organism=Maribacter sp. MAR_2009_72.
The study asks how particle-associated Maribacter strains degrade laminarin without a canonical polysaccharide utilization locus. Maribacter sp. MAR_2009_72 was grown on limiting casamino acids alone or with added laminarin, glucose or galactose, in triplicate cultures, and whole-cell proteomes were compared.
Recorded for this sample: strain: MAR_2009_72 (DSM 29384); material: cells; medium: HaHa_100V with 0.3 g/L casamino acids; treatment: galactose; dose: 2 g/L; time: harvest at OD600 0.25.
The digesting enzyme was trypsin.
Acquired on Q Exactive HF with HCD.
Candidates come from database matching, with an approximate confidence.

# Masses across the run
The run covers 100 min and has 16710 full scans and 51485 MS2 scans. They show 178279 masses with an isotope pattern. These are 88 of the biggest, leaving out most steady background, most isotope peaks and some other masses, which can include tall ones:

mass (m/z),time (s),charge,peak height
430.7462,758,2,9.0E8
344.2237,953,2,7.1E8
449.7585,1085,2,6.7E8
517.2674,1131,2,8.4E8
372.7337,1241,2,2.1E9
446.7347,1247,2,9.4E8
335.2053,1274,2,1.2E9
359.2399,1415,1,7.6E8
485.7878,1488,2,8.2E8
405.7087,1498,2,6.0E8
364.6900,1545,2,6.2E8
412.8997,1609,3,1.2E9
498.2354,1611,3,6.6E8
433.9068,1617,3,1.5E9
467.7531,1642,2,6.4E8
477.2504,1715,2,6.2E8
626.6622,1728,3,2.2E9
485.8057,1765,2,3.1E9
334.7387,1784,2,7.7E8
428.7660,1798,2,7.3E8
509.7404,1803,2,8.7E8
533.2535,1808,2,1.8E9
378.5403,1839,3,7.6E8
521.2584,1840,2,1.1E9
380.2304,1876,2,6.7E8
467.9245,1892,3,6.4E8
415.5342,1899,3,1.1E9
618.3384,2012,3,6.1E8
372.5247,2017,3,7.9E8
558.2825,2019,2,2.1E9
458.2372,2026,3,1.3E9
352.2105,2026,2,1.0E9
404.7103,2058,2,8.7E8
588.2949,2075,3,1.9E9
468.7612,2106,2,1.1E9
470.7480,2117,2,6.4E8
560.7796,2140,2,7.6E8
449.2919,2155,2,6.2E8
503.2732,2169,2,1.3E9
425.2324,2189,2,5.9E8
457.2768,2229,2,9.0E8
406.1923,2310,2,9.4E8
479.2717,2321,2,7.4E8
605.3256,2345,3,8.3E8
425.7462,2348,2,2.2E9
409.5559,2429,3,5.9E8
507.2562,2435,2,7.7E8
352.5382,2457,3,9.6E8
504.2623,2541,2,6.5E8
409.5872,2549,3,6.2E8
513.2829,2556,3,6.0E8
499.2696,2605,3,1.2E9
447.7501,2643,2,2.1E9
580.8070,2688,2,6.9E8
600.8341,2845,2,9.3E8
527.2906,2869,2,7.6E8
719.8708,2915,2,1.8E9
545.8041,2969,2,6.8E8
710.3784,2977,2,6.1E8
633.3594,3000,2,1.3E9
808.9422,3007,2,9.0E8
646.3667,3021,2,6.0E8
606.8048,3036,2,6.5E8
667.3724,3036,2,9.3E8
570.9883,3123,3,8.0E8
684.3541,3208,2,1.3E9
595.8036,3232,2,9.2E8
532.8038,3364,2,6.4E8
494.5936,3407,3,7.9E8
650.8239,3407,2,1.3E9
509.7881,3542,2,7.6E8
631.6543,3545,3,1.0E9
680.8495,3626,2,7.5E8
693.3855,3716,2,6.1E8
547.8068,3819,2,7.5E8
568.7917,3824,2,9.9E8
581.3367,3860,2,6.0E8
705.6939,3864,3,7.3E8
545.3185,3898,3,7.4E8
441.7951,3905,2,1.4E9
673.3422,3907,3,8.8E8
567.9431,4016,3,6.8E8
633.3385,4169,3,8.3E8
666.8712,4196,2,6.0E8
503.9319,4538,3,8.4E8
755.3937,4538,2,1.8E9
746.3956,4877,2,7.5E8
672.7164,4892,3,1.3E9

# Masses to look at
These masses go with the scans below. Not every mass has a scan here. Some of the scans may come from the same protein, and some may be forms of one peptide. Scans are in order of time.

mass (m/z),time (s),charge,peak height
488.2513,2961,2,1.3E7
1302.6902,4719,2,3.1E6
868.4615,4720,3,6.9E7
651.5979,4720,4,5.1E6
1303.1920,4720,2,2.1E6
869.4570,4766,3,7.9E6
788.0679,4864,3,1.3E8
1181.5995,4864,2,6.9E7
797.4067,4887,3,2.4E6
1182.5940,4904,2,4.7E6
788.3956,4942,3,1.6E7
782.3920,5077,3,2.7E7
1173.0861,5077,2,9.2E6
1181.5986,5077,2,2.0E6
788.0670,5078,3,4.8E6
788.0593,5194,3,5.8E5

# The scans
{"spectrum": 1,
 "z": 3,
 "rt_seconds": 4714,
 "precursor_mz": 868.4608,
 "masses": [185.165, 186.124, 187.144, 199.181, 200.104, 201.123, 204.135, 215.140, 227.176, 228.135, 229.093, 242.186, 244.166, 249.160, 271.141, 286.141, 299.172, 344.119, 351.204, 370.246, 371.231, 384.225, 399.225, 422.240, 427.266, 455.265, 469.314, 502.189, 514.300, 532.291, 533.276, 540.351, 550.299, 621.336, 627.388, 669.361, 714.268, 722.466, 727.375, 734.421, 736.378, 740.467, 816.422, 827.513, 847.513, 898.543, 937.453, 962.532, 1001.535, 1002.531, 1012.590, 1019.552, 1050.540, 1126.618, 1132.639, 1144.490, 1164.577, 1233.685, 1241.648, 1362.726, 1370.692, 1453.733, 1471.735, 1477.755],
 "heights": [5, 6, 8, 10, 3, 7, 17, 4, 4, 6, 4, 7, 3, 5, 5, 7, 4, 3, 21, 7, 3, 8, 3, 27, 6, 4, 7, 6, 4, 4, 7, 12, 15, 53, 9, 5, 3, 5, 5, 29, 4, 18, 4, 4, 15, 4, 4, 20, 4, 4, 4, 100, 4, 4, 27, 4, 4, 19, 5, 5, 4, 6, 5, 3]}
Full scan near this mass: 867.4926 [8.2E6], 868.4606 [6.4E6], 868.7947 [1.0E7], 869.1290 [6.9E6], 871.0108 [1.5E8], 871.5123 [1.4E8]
Assigned peaks: 204.135 [y2]; 351.204 [y3]; 422.240 [y4]; 550.299 [y5]; 621.336 [y6]; 734.421 [y7]; 847.513 [y8]; 962.532 [y9]; 1019.552 [y10]; 1132.639 [y11]; 1233.685 [y12]; 1362.726 [y13]; 1477.755 [y14]; 242.186 [b2]; 370.246 [b3]; 469.314 [b4]; 540.351 [b5]; 627.388 [b6]; 740.467 [b7]; 898.543 [b9]; 1126.618 [b11]; 1241.648 [b12]; 1370.692 [b13]; 1471.735 [b14]; 736.378 [b14++]; 186.124 [y2-H2O]; 533.276 [y5-NH3]; 1001.535 [y10-H2O]; 1002.531 [y10-NH3]; 1453.733 [b14-H2O]; 727.375 [b14-H2O++]; 187.144 [internal TI-CO]; 199.181 [internal LI-CO]; 200.104 [internal AQ]; 201.123 [internal SI]; 215.140 [internal TI]; 227.176 [internal LI]; 228.135 [internal QV]; 229.093 [internal NN]; 271.141 [internal AQA]; 286.141 [internal IGD]; 299.172 [internal QVA]; 344.119 [internal NND]; 371.231 [internal VASI]; 384.225 [internal IAQA]; 399.225 [internal IGDL]; 427.266 [internal KQVA]
Proposed sequence: IKQVASISANNDETIGDLIAQAFGK (confidence 0.99)

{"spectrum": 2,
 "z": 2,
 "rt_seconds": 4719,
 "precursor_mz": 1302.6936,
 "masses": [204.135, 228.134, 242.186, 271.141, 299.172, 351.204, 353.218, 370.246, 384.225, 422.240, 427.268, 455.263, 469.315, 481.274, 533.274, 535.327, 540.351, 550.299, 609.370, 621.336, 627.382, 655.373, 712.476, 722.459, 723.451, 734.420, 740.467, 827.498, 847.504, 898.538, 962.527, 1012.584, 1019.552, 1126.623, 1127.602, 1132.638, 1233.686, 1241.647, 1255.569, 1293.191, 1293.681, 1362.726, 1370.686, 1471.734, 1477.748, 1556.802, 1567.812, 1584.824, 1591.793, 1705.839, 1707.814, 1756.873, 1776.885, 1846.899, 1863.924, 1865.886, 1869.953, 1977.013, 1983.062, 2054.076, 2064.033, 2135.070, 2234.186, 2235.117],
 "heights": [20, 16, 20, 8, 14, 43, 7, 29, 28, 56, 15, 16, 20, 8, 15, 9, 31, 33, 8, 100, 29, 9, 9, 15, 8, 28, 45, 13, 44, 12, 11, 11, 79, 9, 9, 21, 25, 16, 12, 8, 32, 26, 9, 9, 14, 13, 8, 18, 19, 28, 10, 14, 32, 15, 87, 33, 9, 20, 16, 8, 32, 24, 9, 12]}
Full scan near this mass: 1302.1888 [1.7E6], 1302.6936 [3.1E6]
Assigned peaks: 204.135 [y2]; 351.204 [y3]; 422.240 [y4]; 550.299 [y5]; 621.336 [y6]; 734.420 [y7]; 847.504 [y8]; 962.527 [y9]; 1019.552 [y10]; 1132.638 [y11]; 1233.686 [y12]; 1362.726 [y13]; 1477.748 [y14]; 1591.793 [y15]; 1705.839 [y16]; 1776.885 [y17]; 1863.924 [y18]; 2064.033 [y20]; 2135.070 [y21]; 242.186 [b2]; 370.246 [b3]; 469.315 [b4]; 540.351 [b5]; 627.382 [b6]; 740.467 [b7]; 827.498 [b8]; 898.538 [b9]; 1012.584 [b10]; 1126.623 [b11]; 1241.647 [b12]; 1370.686 [b13]; 1471.734 [b14]; 1584.824 [b15]; 1756.873 [b17]; 1869.953 [b18]; 2054.076 [b20]; 533.274 [y5-NH3]; 1846.899 [y18-NH3]; 353.218 [b3-NH3]; 609.370 [b6-H2O]; 722.459 [b7-H2O]; 1567.812 [b15-NH3]; 712.476 [a7]; 1293.191 [parent-H2O++]; 1293.681 [parent-NH3++]; 228.134 [internal QV]; 271.141 [internal AQA]; 299.172 [internal QVA]; 384.225 [internal IAQA]; 427.268 [internal KQVA]
Proposed sequence: IKQVASISANNDETIGDLIAQAFGK as its M+1 isotope (confidence 0.99)

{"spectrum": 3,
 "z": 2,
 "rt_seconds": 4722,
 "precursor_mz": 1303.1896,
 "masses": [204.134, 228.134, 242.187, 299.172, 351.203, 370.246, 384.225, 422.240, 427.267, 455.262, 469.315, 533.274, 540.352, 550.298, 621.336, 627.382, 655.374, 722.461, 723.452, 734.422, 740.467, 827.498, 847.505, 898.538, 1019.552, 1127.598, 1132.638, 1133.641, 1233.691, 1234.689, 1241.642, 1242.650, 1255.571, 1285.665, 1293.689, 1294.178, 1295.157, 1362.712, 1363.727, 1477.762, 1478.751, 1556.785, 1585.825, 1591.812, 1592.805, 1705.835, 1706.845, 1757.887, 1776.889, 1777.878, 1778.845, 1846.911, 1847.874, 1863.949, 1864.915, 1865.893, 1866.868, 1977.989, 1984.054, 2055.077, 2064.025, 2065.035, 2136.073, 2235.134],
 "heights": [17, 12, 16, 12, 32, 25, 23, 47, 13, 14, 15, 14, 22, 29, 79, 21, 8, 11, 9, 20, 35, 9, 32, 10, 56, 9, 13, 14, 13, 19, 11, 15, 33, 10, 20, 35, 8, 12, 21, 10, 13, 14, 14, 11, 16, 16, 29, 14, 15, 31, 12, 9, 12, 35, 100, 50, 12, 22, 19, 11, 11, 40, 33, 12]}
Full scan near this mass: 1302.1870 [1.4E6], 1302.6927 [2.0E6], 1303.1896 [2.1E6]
Assigned peaks: 204.134 [y2]; 351.203 [y3]; 422.240 [y4]; 550.298 [y5]; 621.336 [y6]; 734.422 [y7]; 847.505 [y8]; 1019.552 [y10]; 1132.638 [y11]; 1233.691 [y12]; 1362.712 [y13]; 1477.762 [y14]; 1592.805 [y15]; 1706.845 [y16]; 1777.878 [y17]; 1864.915 [y18]; 1977.989 [y19]; 2065.035 [y20]; 2136.073 [y21]; 2235.134 [y22]; 242.187 [b2]; 370.246 [b3]; 469.315 [b4]; 540.352 [b5]; 627.382 [b6]; 740.467 [b7]; 827.498 [b8]; 898.538 [b9]; 1127.598 [b11]; 1242.650 [b12]; 1585.825 [b15]; 1757.887 [b17]; 1984.054 [b19]; 2055.077 [b20]; 533.274 [y5-NH3]; 1846.911 [y18-H2O]; 1847.874 [y18-NH3]; 722.461 [b7-H2O]; 723.452 [b7-NH3]; 1293.689 [parent-H2O++]; 1294.178 [parent-NH3++]; 228.134 [internal QV]; 299.172 [internal QVA]; 384.225 [internal IAQA]; 427.267 [internal KQVA]; 1133.641 [y11 13C]; 1234.689 [y12 13C]; 1363.727 [y13 13C]
Proposed sequence: IKQVASISANN[+0.9840]DETIGDLIAQAFGK as its M+1 isotope (confidence 0.60) or IKQVASISAN[+0.9840]NDETIGDLIAQAFGK as its M+1 isotope (confidence 0.30)

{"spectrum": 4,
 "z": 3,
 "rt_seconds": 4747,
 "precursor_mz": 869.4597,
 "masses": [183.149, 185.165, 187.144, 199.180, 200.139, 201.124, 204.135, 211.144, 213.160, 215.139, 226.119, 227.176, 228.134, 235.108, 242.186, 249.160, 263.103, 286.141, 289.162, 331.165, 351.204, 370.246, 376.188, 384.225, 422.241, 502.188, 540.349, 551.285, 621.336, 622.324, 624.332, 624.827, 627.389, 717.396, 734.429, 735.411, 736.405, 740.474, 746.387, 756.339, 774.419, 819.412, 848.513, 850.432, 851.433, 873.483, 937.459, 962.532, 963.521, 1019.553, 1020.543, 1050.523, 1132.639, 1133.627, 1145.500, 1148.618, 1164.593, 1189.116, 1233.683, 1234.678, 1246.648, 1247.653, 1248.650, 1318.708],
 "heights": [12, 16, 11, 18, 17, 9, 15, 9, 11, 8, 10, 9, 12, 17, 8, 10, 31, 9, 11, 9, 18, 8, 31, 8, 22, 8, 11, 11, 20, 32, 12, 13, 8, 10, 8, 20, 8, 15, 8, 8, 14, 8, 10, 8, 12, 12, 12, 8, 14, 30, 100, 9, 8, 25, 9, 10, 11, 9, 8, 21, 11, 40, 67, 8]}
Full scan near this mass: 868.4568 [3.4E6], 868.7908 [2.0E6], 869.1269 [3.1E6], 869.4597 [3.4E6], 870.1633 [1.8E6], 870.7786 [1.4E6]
Assigned peaks: 204.135 [y2]; 351.204 [y3]; 422.241 [y4]; 551.285 [y5]; 622.324 [y6]; 735.411 [y7]; 963.521 [y9]; 1020.543 [y10]; 1133.627 [y11]; 1234.678 [y12]; 242.186 [b2]; 370.246 [b3]; 540.349 [b5]; 627.389 [b6]; 740.474 [b7]; 621.336 [b12++]; 286.141 [internal IGD]
Proposed sequence: IKQVASISANNDETIGDLIAQ[+0.9840]AFGK as its M+2 isotope (confidence 0.65) or IKQVASISANN[+0.9840]DETIGDLIAQAFGK as its M+2 isotope (confidence 0.10) or IKQVASISAN[+0.9840]NDETIGDLIAQAFGK as its M+2 isotope (confidence 0.05) or IKQVASISANNDETIGDLIAQAFGK as its M+3 isotope (confidence 0.05)
The extra dalton could be deamidation or an isotope peak.

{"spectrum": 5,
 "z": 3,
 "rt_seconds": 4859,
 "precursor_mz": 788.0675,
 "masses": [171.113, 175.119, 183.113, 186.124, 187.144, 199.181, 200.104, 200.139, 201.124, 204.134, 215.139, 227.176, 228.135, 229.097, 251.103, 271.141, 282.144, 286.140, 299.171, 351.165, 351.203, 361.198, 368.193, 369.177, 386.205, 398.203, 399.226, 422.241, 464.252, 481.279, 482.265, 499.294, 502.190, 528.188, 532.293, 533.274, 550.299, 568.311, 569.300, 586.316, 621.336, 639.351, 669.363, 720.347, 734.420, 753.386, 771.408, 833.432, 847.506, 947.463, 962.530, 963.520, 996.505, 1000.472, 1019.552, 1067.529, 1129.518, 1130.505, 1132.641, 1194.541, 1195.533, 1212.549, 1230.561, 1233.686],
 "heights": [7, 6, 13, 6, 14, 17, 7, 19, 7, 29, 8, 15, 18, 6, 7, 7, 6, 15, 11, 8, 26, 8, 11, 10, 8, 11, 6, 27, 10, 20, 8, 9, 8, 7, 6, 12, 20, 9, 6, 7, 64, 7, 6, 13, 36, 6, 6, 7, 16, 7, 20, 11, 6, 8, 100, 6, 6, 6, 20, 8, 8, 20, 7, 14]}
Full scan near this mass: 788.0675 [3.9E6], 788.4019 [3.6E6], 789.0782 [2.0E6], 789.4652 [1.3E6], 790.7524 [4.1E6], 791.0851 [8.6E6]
Compared with scan 1, the neutral mass is about 241.18 Da lighter. Shared peaks include scan 1's y5, y6, y7, y8, y9, y10, y11 and y12. Moved by the same mass: that scan's b4 to 228.135 (b2 here), b5 to 299.171 (b3 here), b6 to 386.205 (b4 here), b7 to 499.294 (b5 here), b12 to 1000.472 (b10 here).
Assigned peaks: 204.134 [y2]; 351.203 [y3]; 422.241 [y4]; 550.299 [y5]; 621.336 [y6]; 734.420 [y7]; 847.506 [y8]; 962.530 [y9]; 1019.552 [y10]; 1132.641 [y11]; 1233.686 [y12]; 228.135 [b2]; 299.171 [b3]; 386.205 [b4]; 499.294 [b5]; 586.316 [b6]; 771.408 [b8]; 1000.472 [b10]; 1129.518 [b11]; 1230.561 [b12]; 186.124 [y2-H2O]; 533.274 [y5-NH3]; 282.144 [b3-NH3]; 368.193 [b4-H2O]; 369.177 [b4-NH3]; 481.279 [b5-H2O]; 482.265 [b5-NH3]; 568.311 [b6-H2O]; 569.300 [b6-NH3]; 639.351 [b7-H2O]; 753.386 [b8-H2O]; 1212.549 [b12-H2O]; 200.139 [a2]; 171.113 [internal VA]; 183.113 [internal SI-H2O]; 187.144 [internal TI-CO]; 199.181 [internal LI-CO]; 200.104 [internal AQ]; 201.124 [internal SI]; 215.139 [internal TI]; 227.176 [internal LI]; 271.141 [internal AQA]; 286.140 [internal IGD]; 399.226 [internal IGDL]
Proposed sequence: QVASISANNDETIGDLIAQAFGK (confidence 0.99)

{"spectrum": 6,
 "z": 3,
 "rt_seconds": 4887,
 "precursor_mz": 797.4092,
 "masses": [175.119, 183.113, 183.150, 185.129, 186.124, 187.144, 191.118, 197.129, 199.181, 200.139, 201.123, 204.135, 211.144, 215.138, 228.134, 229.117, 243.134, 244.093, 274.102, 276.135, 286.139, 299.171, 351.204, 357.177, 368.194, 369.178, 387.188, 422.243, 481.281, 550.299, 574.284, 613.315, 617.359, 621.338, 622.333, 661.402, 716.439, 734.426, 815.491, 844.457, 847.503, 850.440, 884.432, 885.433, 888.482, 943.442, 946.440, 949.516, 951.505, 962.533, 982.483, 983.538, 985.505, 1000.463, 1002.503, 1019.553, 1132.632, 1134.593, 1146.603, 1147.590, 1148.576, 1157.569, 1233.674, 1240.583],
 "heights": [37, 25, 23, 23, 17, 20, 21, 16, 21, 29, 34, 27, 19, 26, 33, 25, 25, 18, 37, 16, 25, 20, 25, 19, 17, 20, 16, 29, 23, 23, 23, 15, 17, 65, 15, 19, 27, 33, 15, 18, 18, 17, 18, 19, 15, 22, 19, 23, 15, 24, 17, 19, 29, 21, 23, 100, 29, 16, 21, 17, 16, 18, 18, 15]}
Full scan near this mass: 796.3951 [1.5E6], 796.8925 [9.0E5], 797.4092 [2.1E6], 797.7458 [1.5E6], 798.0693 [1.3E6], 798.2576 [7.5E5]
Assigned peaks: no ion series assigned
Proposed sequence: no reliable match

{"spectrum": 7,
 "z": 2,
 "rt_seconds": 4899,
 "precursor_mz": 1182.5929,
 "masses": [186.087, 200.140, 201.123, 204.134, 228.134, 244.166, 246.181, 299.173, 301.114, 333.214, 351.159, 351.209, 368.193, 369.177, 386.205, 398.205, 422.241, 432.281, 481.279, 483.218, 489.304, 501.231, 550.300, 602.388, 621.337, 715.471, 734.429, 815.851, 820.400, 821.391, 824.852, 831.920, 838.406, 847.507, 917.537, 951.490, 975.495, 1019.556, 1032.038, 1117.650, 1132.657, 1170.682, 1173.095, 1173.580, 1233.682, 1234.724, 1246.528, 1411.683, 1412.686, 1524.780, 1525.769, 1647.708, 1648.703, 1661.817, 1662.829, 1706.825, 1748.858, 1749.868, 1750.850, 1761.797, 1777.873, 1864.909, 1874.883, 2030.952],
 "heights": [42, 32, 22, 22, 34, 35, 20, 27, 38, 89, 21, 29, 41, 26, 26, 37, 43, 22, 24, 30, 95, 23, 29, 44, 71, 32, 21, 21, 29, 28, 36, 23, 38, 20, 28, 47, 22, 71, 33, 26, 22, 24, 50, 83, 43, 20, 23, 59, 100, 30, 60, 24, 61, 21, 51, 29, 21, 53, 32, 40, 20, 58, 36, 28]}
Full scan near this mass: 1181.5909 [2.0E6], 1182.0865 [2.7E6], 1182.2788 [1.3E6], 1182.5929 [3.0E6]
Assigned peaks: 204.134 [y2]; 351.209 [y3]; 422.241 [y4]; 550.300 [y5]; 621.337 [y6]; 734.429 [y7]; 847.507 [y8]; 1019.556 [y10]; 1132.657 [y11]; 1233.682 [y12]; 1706.825 [y16]; 1777.873 [y17]; 1864.909 [y18]; 228.134 [b2]; 299.173 [b3]; 386.205 [b4]; 368.193 [b4-H2O]; 369.177 [b4-NH3]; 481.279 [b5-H2O]; 200.140 [a2]; 1173.095 [parent-H2O++]; 1173.580 [parent-NH3++]; 301.114 [internal AN[+0.9840]N]
Proposed sequence: QVASISAN[+0.9840]NDETIGDLIAQAFGK as its M+1 isotope (confidence 0.50) or QVASISANN[+0.9840]DETIGDLIAQAFGK as its M+1 isotope (confidence 0.40)

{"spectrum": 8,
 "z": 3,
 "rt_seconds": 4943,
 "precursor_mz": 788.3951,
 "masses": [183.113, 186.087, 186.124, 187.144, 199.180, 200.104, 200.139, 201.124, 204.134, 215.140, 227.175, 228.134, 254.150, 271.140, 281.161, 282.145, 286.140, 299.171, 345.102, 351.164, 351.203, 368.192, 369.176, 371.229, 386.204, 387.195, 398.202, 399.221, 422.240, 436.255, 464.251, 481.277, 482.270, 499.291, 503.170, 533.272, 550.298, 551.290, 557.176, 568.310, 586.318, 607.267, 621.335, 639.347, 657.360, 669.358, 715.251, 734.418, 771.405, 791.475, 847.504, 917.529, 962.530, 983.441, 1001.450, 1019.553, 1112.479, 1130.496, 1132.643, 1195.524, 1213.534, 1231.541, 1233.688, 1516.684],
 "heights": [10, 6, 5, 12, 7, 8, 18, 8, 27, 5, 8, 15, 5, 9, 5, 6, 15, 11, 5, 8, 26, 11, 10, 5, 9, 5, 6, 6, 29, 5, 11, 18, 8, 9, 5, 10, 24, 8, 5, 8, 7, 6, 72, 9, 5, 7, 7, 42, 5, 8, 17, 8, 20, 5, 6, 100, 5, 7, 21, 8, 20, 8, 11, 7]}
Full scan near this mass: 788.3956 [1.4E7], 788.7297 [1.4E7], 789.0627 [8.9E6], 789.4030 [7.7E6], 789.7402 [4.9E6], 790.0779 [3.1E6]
Compared with scan 5, this peptide measures about 0.98 Da heavier. The peaks in common include scan 5's y5, y6, y7, y8, y9, y10, y11 and y12. Moved by the same mass: that scan's b10 to 1001.450, b11 to 1130.496, b12 to 1231.541.
Assigned peaks: 204.134 [y2]; 351.203 [y3]; 422.240 [y4]; 550.298 [y5]; 621.335 [y6]; 734.418 [y7]; 847.504 [y8]; 962.530 [y9]; 1019.553 [y10]; 1132.643 [y11]; 1233.688 [y12]; 228.134 [b2]; 299.171 [b3]; 386.204 [b4]; 499.291 [b5]; 586.318 [b6]; 657.360 [b7]; 771.405 [b8]; 1001.450 [b10]; 1130.496 [b11]; 1231.541 [b12]; 1516.684 [b15]; 186.124 [y2-H2O]; 533.272 [y5-NH3]; 281.161 [b3-H2O]; 282.145 [b3-NH3]; 368.192 [b4-H2O]; 369.176 [b4-NH3]; 481.277 [b5-H2O]; 568.310 [b6-H2O]; 639.347 [b7-H2O]; 983.441 [b10-H2O]; 1112.479 [b11-H2O]; 1213.534 [b12-H2O]; 200.139 [a2]; 183.113 [internal SI-H2O]; 186.087 [internal AN]; 187.144 [internal TI-CO]; 199.180 [internal LI-CO]; 200.104 [internal AQ]; 201.124 [internal SI]; 215.140 [internal TI]; 227.175 [internal LI]; 271.140 [internal AQA]; 286.140 [internal IGD]; 345.102 [internal NN[+0.9840]D]; 371.229 [internal VASI]; 399.221 [internal IGDL]
Proposed sequence: QVASISANN[+0.9840]DETIGDLIAQAFGK (confidence 0.75) or QVASISAN[+0.9840]NDETIGDLIAQAFGK (confidence 0.20)
Localization is not certain.

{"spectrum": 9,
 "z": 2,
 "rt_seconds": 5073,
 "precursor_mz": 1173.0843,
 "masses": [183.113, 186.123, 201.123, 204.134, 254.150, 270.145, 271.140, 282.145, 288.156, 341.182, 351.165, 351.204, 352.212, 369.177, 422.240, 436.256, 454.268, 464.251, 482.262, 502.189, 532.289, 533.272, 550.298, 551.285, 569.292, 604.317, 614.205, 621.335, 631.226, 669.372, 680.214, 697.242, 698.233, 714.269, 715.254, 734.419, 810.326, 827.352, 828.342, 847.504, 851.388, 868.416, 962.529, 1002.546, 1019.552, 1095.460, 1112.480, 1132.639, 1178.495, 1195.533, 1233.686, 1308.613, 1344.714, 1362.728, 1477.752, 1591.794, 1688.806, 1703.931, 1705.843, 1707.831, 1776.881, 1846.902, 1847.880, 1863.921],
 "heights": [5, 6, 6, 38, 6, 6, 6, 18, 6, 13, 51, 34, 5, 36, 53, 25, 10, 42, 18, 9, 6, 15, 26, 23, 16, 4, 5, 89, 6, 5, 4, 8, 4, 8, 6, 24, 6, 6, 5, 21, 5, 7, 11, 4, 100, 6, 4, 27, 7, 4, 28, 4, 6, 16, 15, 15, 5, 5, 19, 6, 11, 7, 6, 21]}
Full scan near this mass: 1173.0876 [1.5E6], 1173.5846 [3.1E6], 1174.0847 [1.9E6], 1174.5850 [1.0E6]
Relative to scan 5, this peptide measures about 17.03 Da lighter. Recurring here: scan 5's y5, y6, y7, y8, y9, y10, y11 and y12. Shifted by that mass: scan 5's b3 to 282.145, b4 to 369.177, b5 to 482.262, b6 to 569.292, b11 to 1112.480.
Assigned peaks: 204.134 [y2]; 351.204 [y3]; 422.240 [y4]; 550.298 [y5]; 621.335 [y6]; 734.419 [y7]; 847.504 [y8]; 962.529 [y9]; 1019.552 [y10]; 1132.639 [y11]; 1233.686 [y12]; 1362.728 [y13]; 1477.752 [y14]; 1591.794 [y15]; 1705.843 [y16]; 1776.881 [y17]; 1863.921 [y18]; 282.145 [b3]; 369.177 [b4]; 482.262 [b5]; 569.292 [b6]; 868.416 [b9]; 1112.480 [b11]; 186.123 [y2-H2O]; 533.272 [y5-NH3]; 1344.714 [y13-H2O]; 1688.806 [y16-NH3]; 351.165 [b4-H2O]; 464.251 [b5-H2O]; 551.285 [b6-H2O]; 851.388 [b9-NH3]; 1095.460 [b11-NH3]; 1195.533 [b12-H2O]; 1308.613 [b13-H2O]; 183.113 [a2]; 254.150 [a3]; 341.182 [a4]; 454.268 [a5]; 201.123 [internal SI]; 270.145 [internal SIS-H2O]; 271.140 [internal AQA]; 288.156 [internal SIS]
Proposed sequence: [-17.0265]-QVASISANNDETIGDLIAQAFGK (confidence 0.99)

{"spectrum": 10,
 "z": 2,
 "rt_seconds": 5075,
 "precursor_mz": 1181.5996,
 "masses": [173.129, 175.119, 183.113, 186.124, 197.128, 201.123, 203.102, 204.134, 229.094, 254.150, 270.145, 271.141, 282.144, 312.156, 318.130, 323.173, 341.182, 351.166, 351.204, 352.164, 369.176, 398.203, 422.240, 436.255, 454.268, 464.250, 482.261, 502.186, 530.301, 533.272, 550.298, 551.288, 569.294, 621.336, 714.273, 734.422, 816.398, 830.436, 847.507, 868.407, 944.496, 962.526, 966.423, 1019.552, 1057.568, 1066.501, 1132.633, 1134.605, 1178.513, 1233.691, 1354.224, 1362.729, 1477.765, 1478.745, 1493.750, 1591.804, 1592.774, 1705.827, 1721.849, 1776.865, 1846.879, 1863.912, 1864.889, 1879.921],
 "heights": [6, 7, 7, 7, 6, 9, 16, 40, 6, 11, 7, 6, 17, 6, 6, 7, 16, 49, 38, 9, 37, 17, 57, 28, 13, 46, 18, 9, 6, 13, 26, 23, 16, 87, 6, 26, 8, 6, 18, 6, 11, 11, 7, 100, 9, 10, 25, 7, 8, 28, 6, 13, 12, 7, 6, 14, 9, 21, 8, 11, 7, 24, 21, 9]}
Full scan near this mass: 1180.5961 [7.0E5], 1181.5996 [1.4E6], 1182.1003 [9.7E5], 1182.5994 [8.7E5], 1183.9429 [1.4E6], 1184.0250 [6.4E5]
The same neutral mass as scan 5, at another charge, but 4 min later. The peaks in common include scan 5's y5, y6, y7, y8, y9, y10, y11 and y12.
Assigned peaks: 204.134 [y2]; 351.204 [y3]; 422.240 [y4]; 550.298 [y5]; 621.336 [y6]; 734.422 [y7]; 847.507 [y8]; 962.526 [y9]; 1019.552 [y10]; 1132.633 [y11]; 1233.691 [y12]; 1362.729 [y13]; 1477.765 [y14]; 1591.804 [y15]; 1705.827 [y16]; 1776.865 [y17]; 1863.912 [y18]; 186.124 [y2-H2O]; 533.272 [y5-NH3]; 1846.879 [y18-NH3]; 282.144 [b3-NH3]; 369.176 [b4-NH3]; 482.261 [b5-NH3]; 569.294 [b6-NH3]; 868.407 [b9-NH3]; 173.129 [internal SI-CO]; 183.113 [internal SI-H2O]; 201.123 [internal SI]; 229.094 [internal NN]; 271.141 [internal AQA]
Proposed sequence: QVASISANNDETIGDLIAQAFGK (confidence 0.99)

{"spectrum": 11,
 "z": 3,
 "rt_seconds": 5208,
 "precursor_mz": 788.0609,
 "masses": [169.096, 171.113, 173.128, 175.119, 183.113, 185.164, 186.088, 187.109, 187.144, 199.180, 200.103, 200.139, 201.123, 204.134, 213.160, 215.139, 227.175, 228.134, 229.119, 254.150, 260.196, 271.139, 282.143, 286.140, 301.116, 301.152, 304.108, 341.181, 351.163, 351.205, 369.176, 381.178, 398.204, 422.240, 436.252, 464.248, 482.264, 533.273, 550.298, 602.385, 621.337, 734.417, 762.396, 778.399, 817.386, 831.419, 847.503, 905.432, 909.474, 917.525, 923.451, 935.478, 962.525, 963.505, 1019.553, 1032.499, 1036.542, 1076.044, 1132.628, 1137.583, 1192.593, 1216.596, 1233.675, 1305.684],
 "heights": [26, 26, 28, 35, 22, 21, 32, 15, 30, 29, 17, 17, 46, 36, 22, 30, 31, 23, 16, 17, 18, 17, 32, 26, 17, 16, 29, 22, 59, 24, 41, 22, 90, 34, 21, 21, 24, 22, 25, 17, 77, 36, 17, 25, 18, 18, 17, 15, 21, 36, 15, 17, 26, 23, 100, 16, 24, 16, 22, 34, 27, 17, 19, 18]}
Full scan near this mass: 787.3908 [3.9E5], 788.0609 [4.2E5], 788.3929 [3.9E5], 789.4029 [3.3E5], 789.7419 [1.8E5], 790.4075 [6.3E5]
Same precursor as scan 5, but 6 min later. Shared peaks include scan 5's y5, y6, y7, y8, y9, y10, y11 and y12.
Assigned peaks: 204.134 [y2]; 351.205 [y3]; 422.240 [y4]; 550.298 [y5]; 621.337 [y6]; 734.417 [y7]; 847.503 [y8]; 962.525 [y9]; 1019.553 [y10]; 1132.628 [y11]; 1233.675 [y12]; 1032.499 [y20++]; 228.134 [b2]; 187.109 [y2-NH3]; 533.273 [y5-NH3]; 923.451 [y18-H2O++]; 282.143 [b3-NH3]; 369.176 [b4-NH3]; 482.264 [b5-NH3]; 200.139 [a2]; 271.139 [internal AQA]; 286.140 [internal IGD]
Proposed sequence: QVASISANNDETIGDLIAQAFGK (confidence 0.90)

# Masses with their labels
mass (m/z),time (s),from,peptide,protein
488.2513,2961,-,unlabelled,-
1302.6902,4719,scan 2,IKQVASISANNDETIGDLIAQAFGK as its M+1 isotope,groEL
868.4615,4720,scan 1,IKQVASISANNDETIGDLIAQAFGK,groEL
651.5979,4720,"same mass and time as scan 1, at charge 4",IKQVASISANNDETIGDLIAQAFGK,groEL
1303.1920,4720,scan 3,IKQVASISANN[+0.9840]DETIGDLIAQAFGK as its M+1 isotope (uncertain),groEL
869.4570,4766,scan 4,IKQVASISANNDETIGDLIAQ[+0.9840]AFGK as its M+2 isotope (uncertain),groEL
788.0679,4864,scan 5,QVASISANNDETIGDLIAQAFGK,groEL
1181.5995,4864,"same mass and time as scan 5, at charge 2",QVASISANNDETIGDLIAQAFGK,groEL
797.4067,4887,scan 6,unlabelled,-
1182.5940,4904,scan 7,QVASISAN[+0.9840]NDETIGDLIAQAFGK as its M+1 isotope (uncertain),groEL
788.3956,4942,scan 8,QVASISANN[+0.9840]DETIGDLIAQAFGK (site uncertain),groEL
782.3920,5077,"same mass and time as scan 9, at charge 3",[-17.0265]-QVASISANNDETIGDLIAQAFGK,groEL
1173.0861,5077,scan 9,[-17.0265]-QVASISANNDETIGDLIAQAFGK,groEL
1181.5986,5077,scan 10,QVASISANNDETIGDLIAQAFGK,groEL
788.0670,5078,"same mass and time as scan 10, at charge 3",QVASISANNDETIGDLIAQAFGK,groEL
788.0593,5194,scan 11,QVASISANNDETIGDLIAQAFGK,groEL

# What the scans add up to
- Scans 1, 2, 3, 4, 5, 7, 8, 9, 10 and 11: 2 peptides of Chaperonin GroEL (groEL, A0ABY0TZC6, Maribacter dokdonensis). These scans cover residues 144-168 of its 544 residues.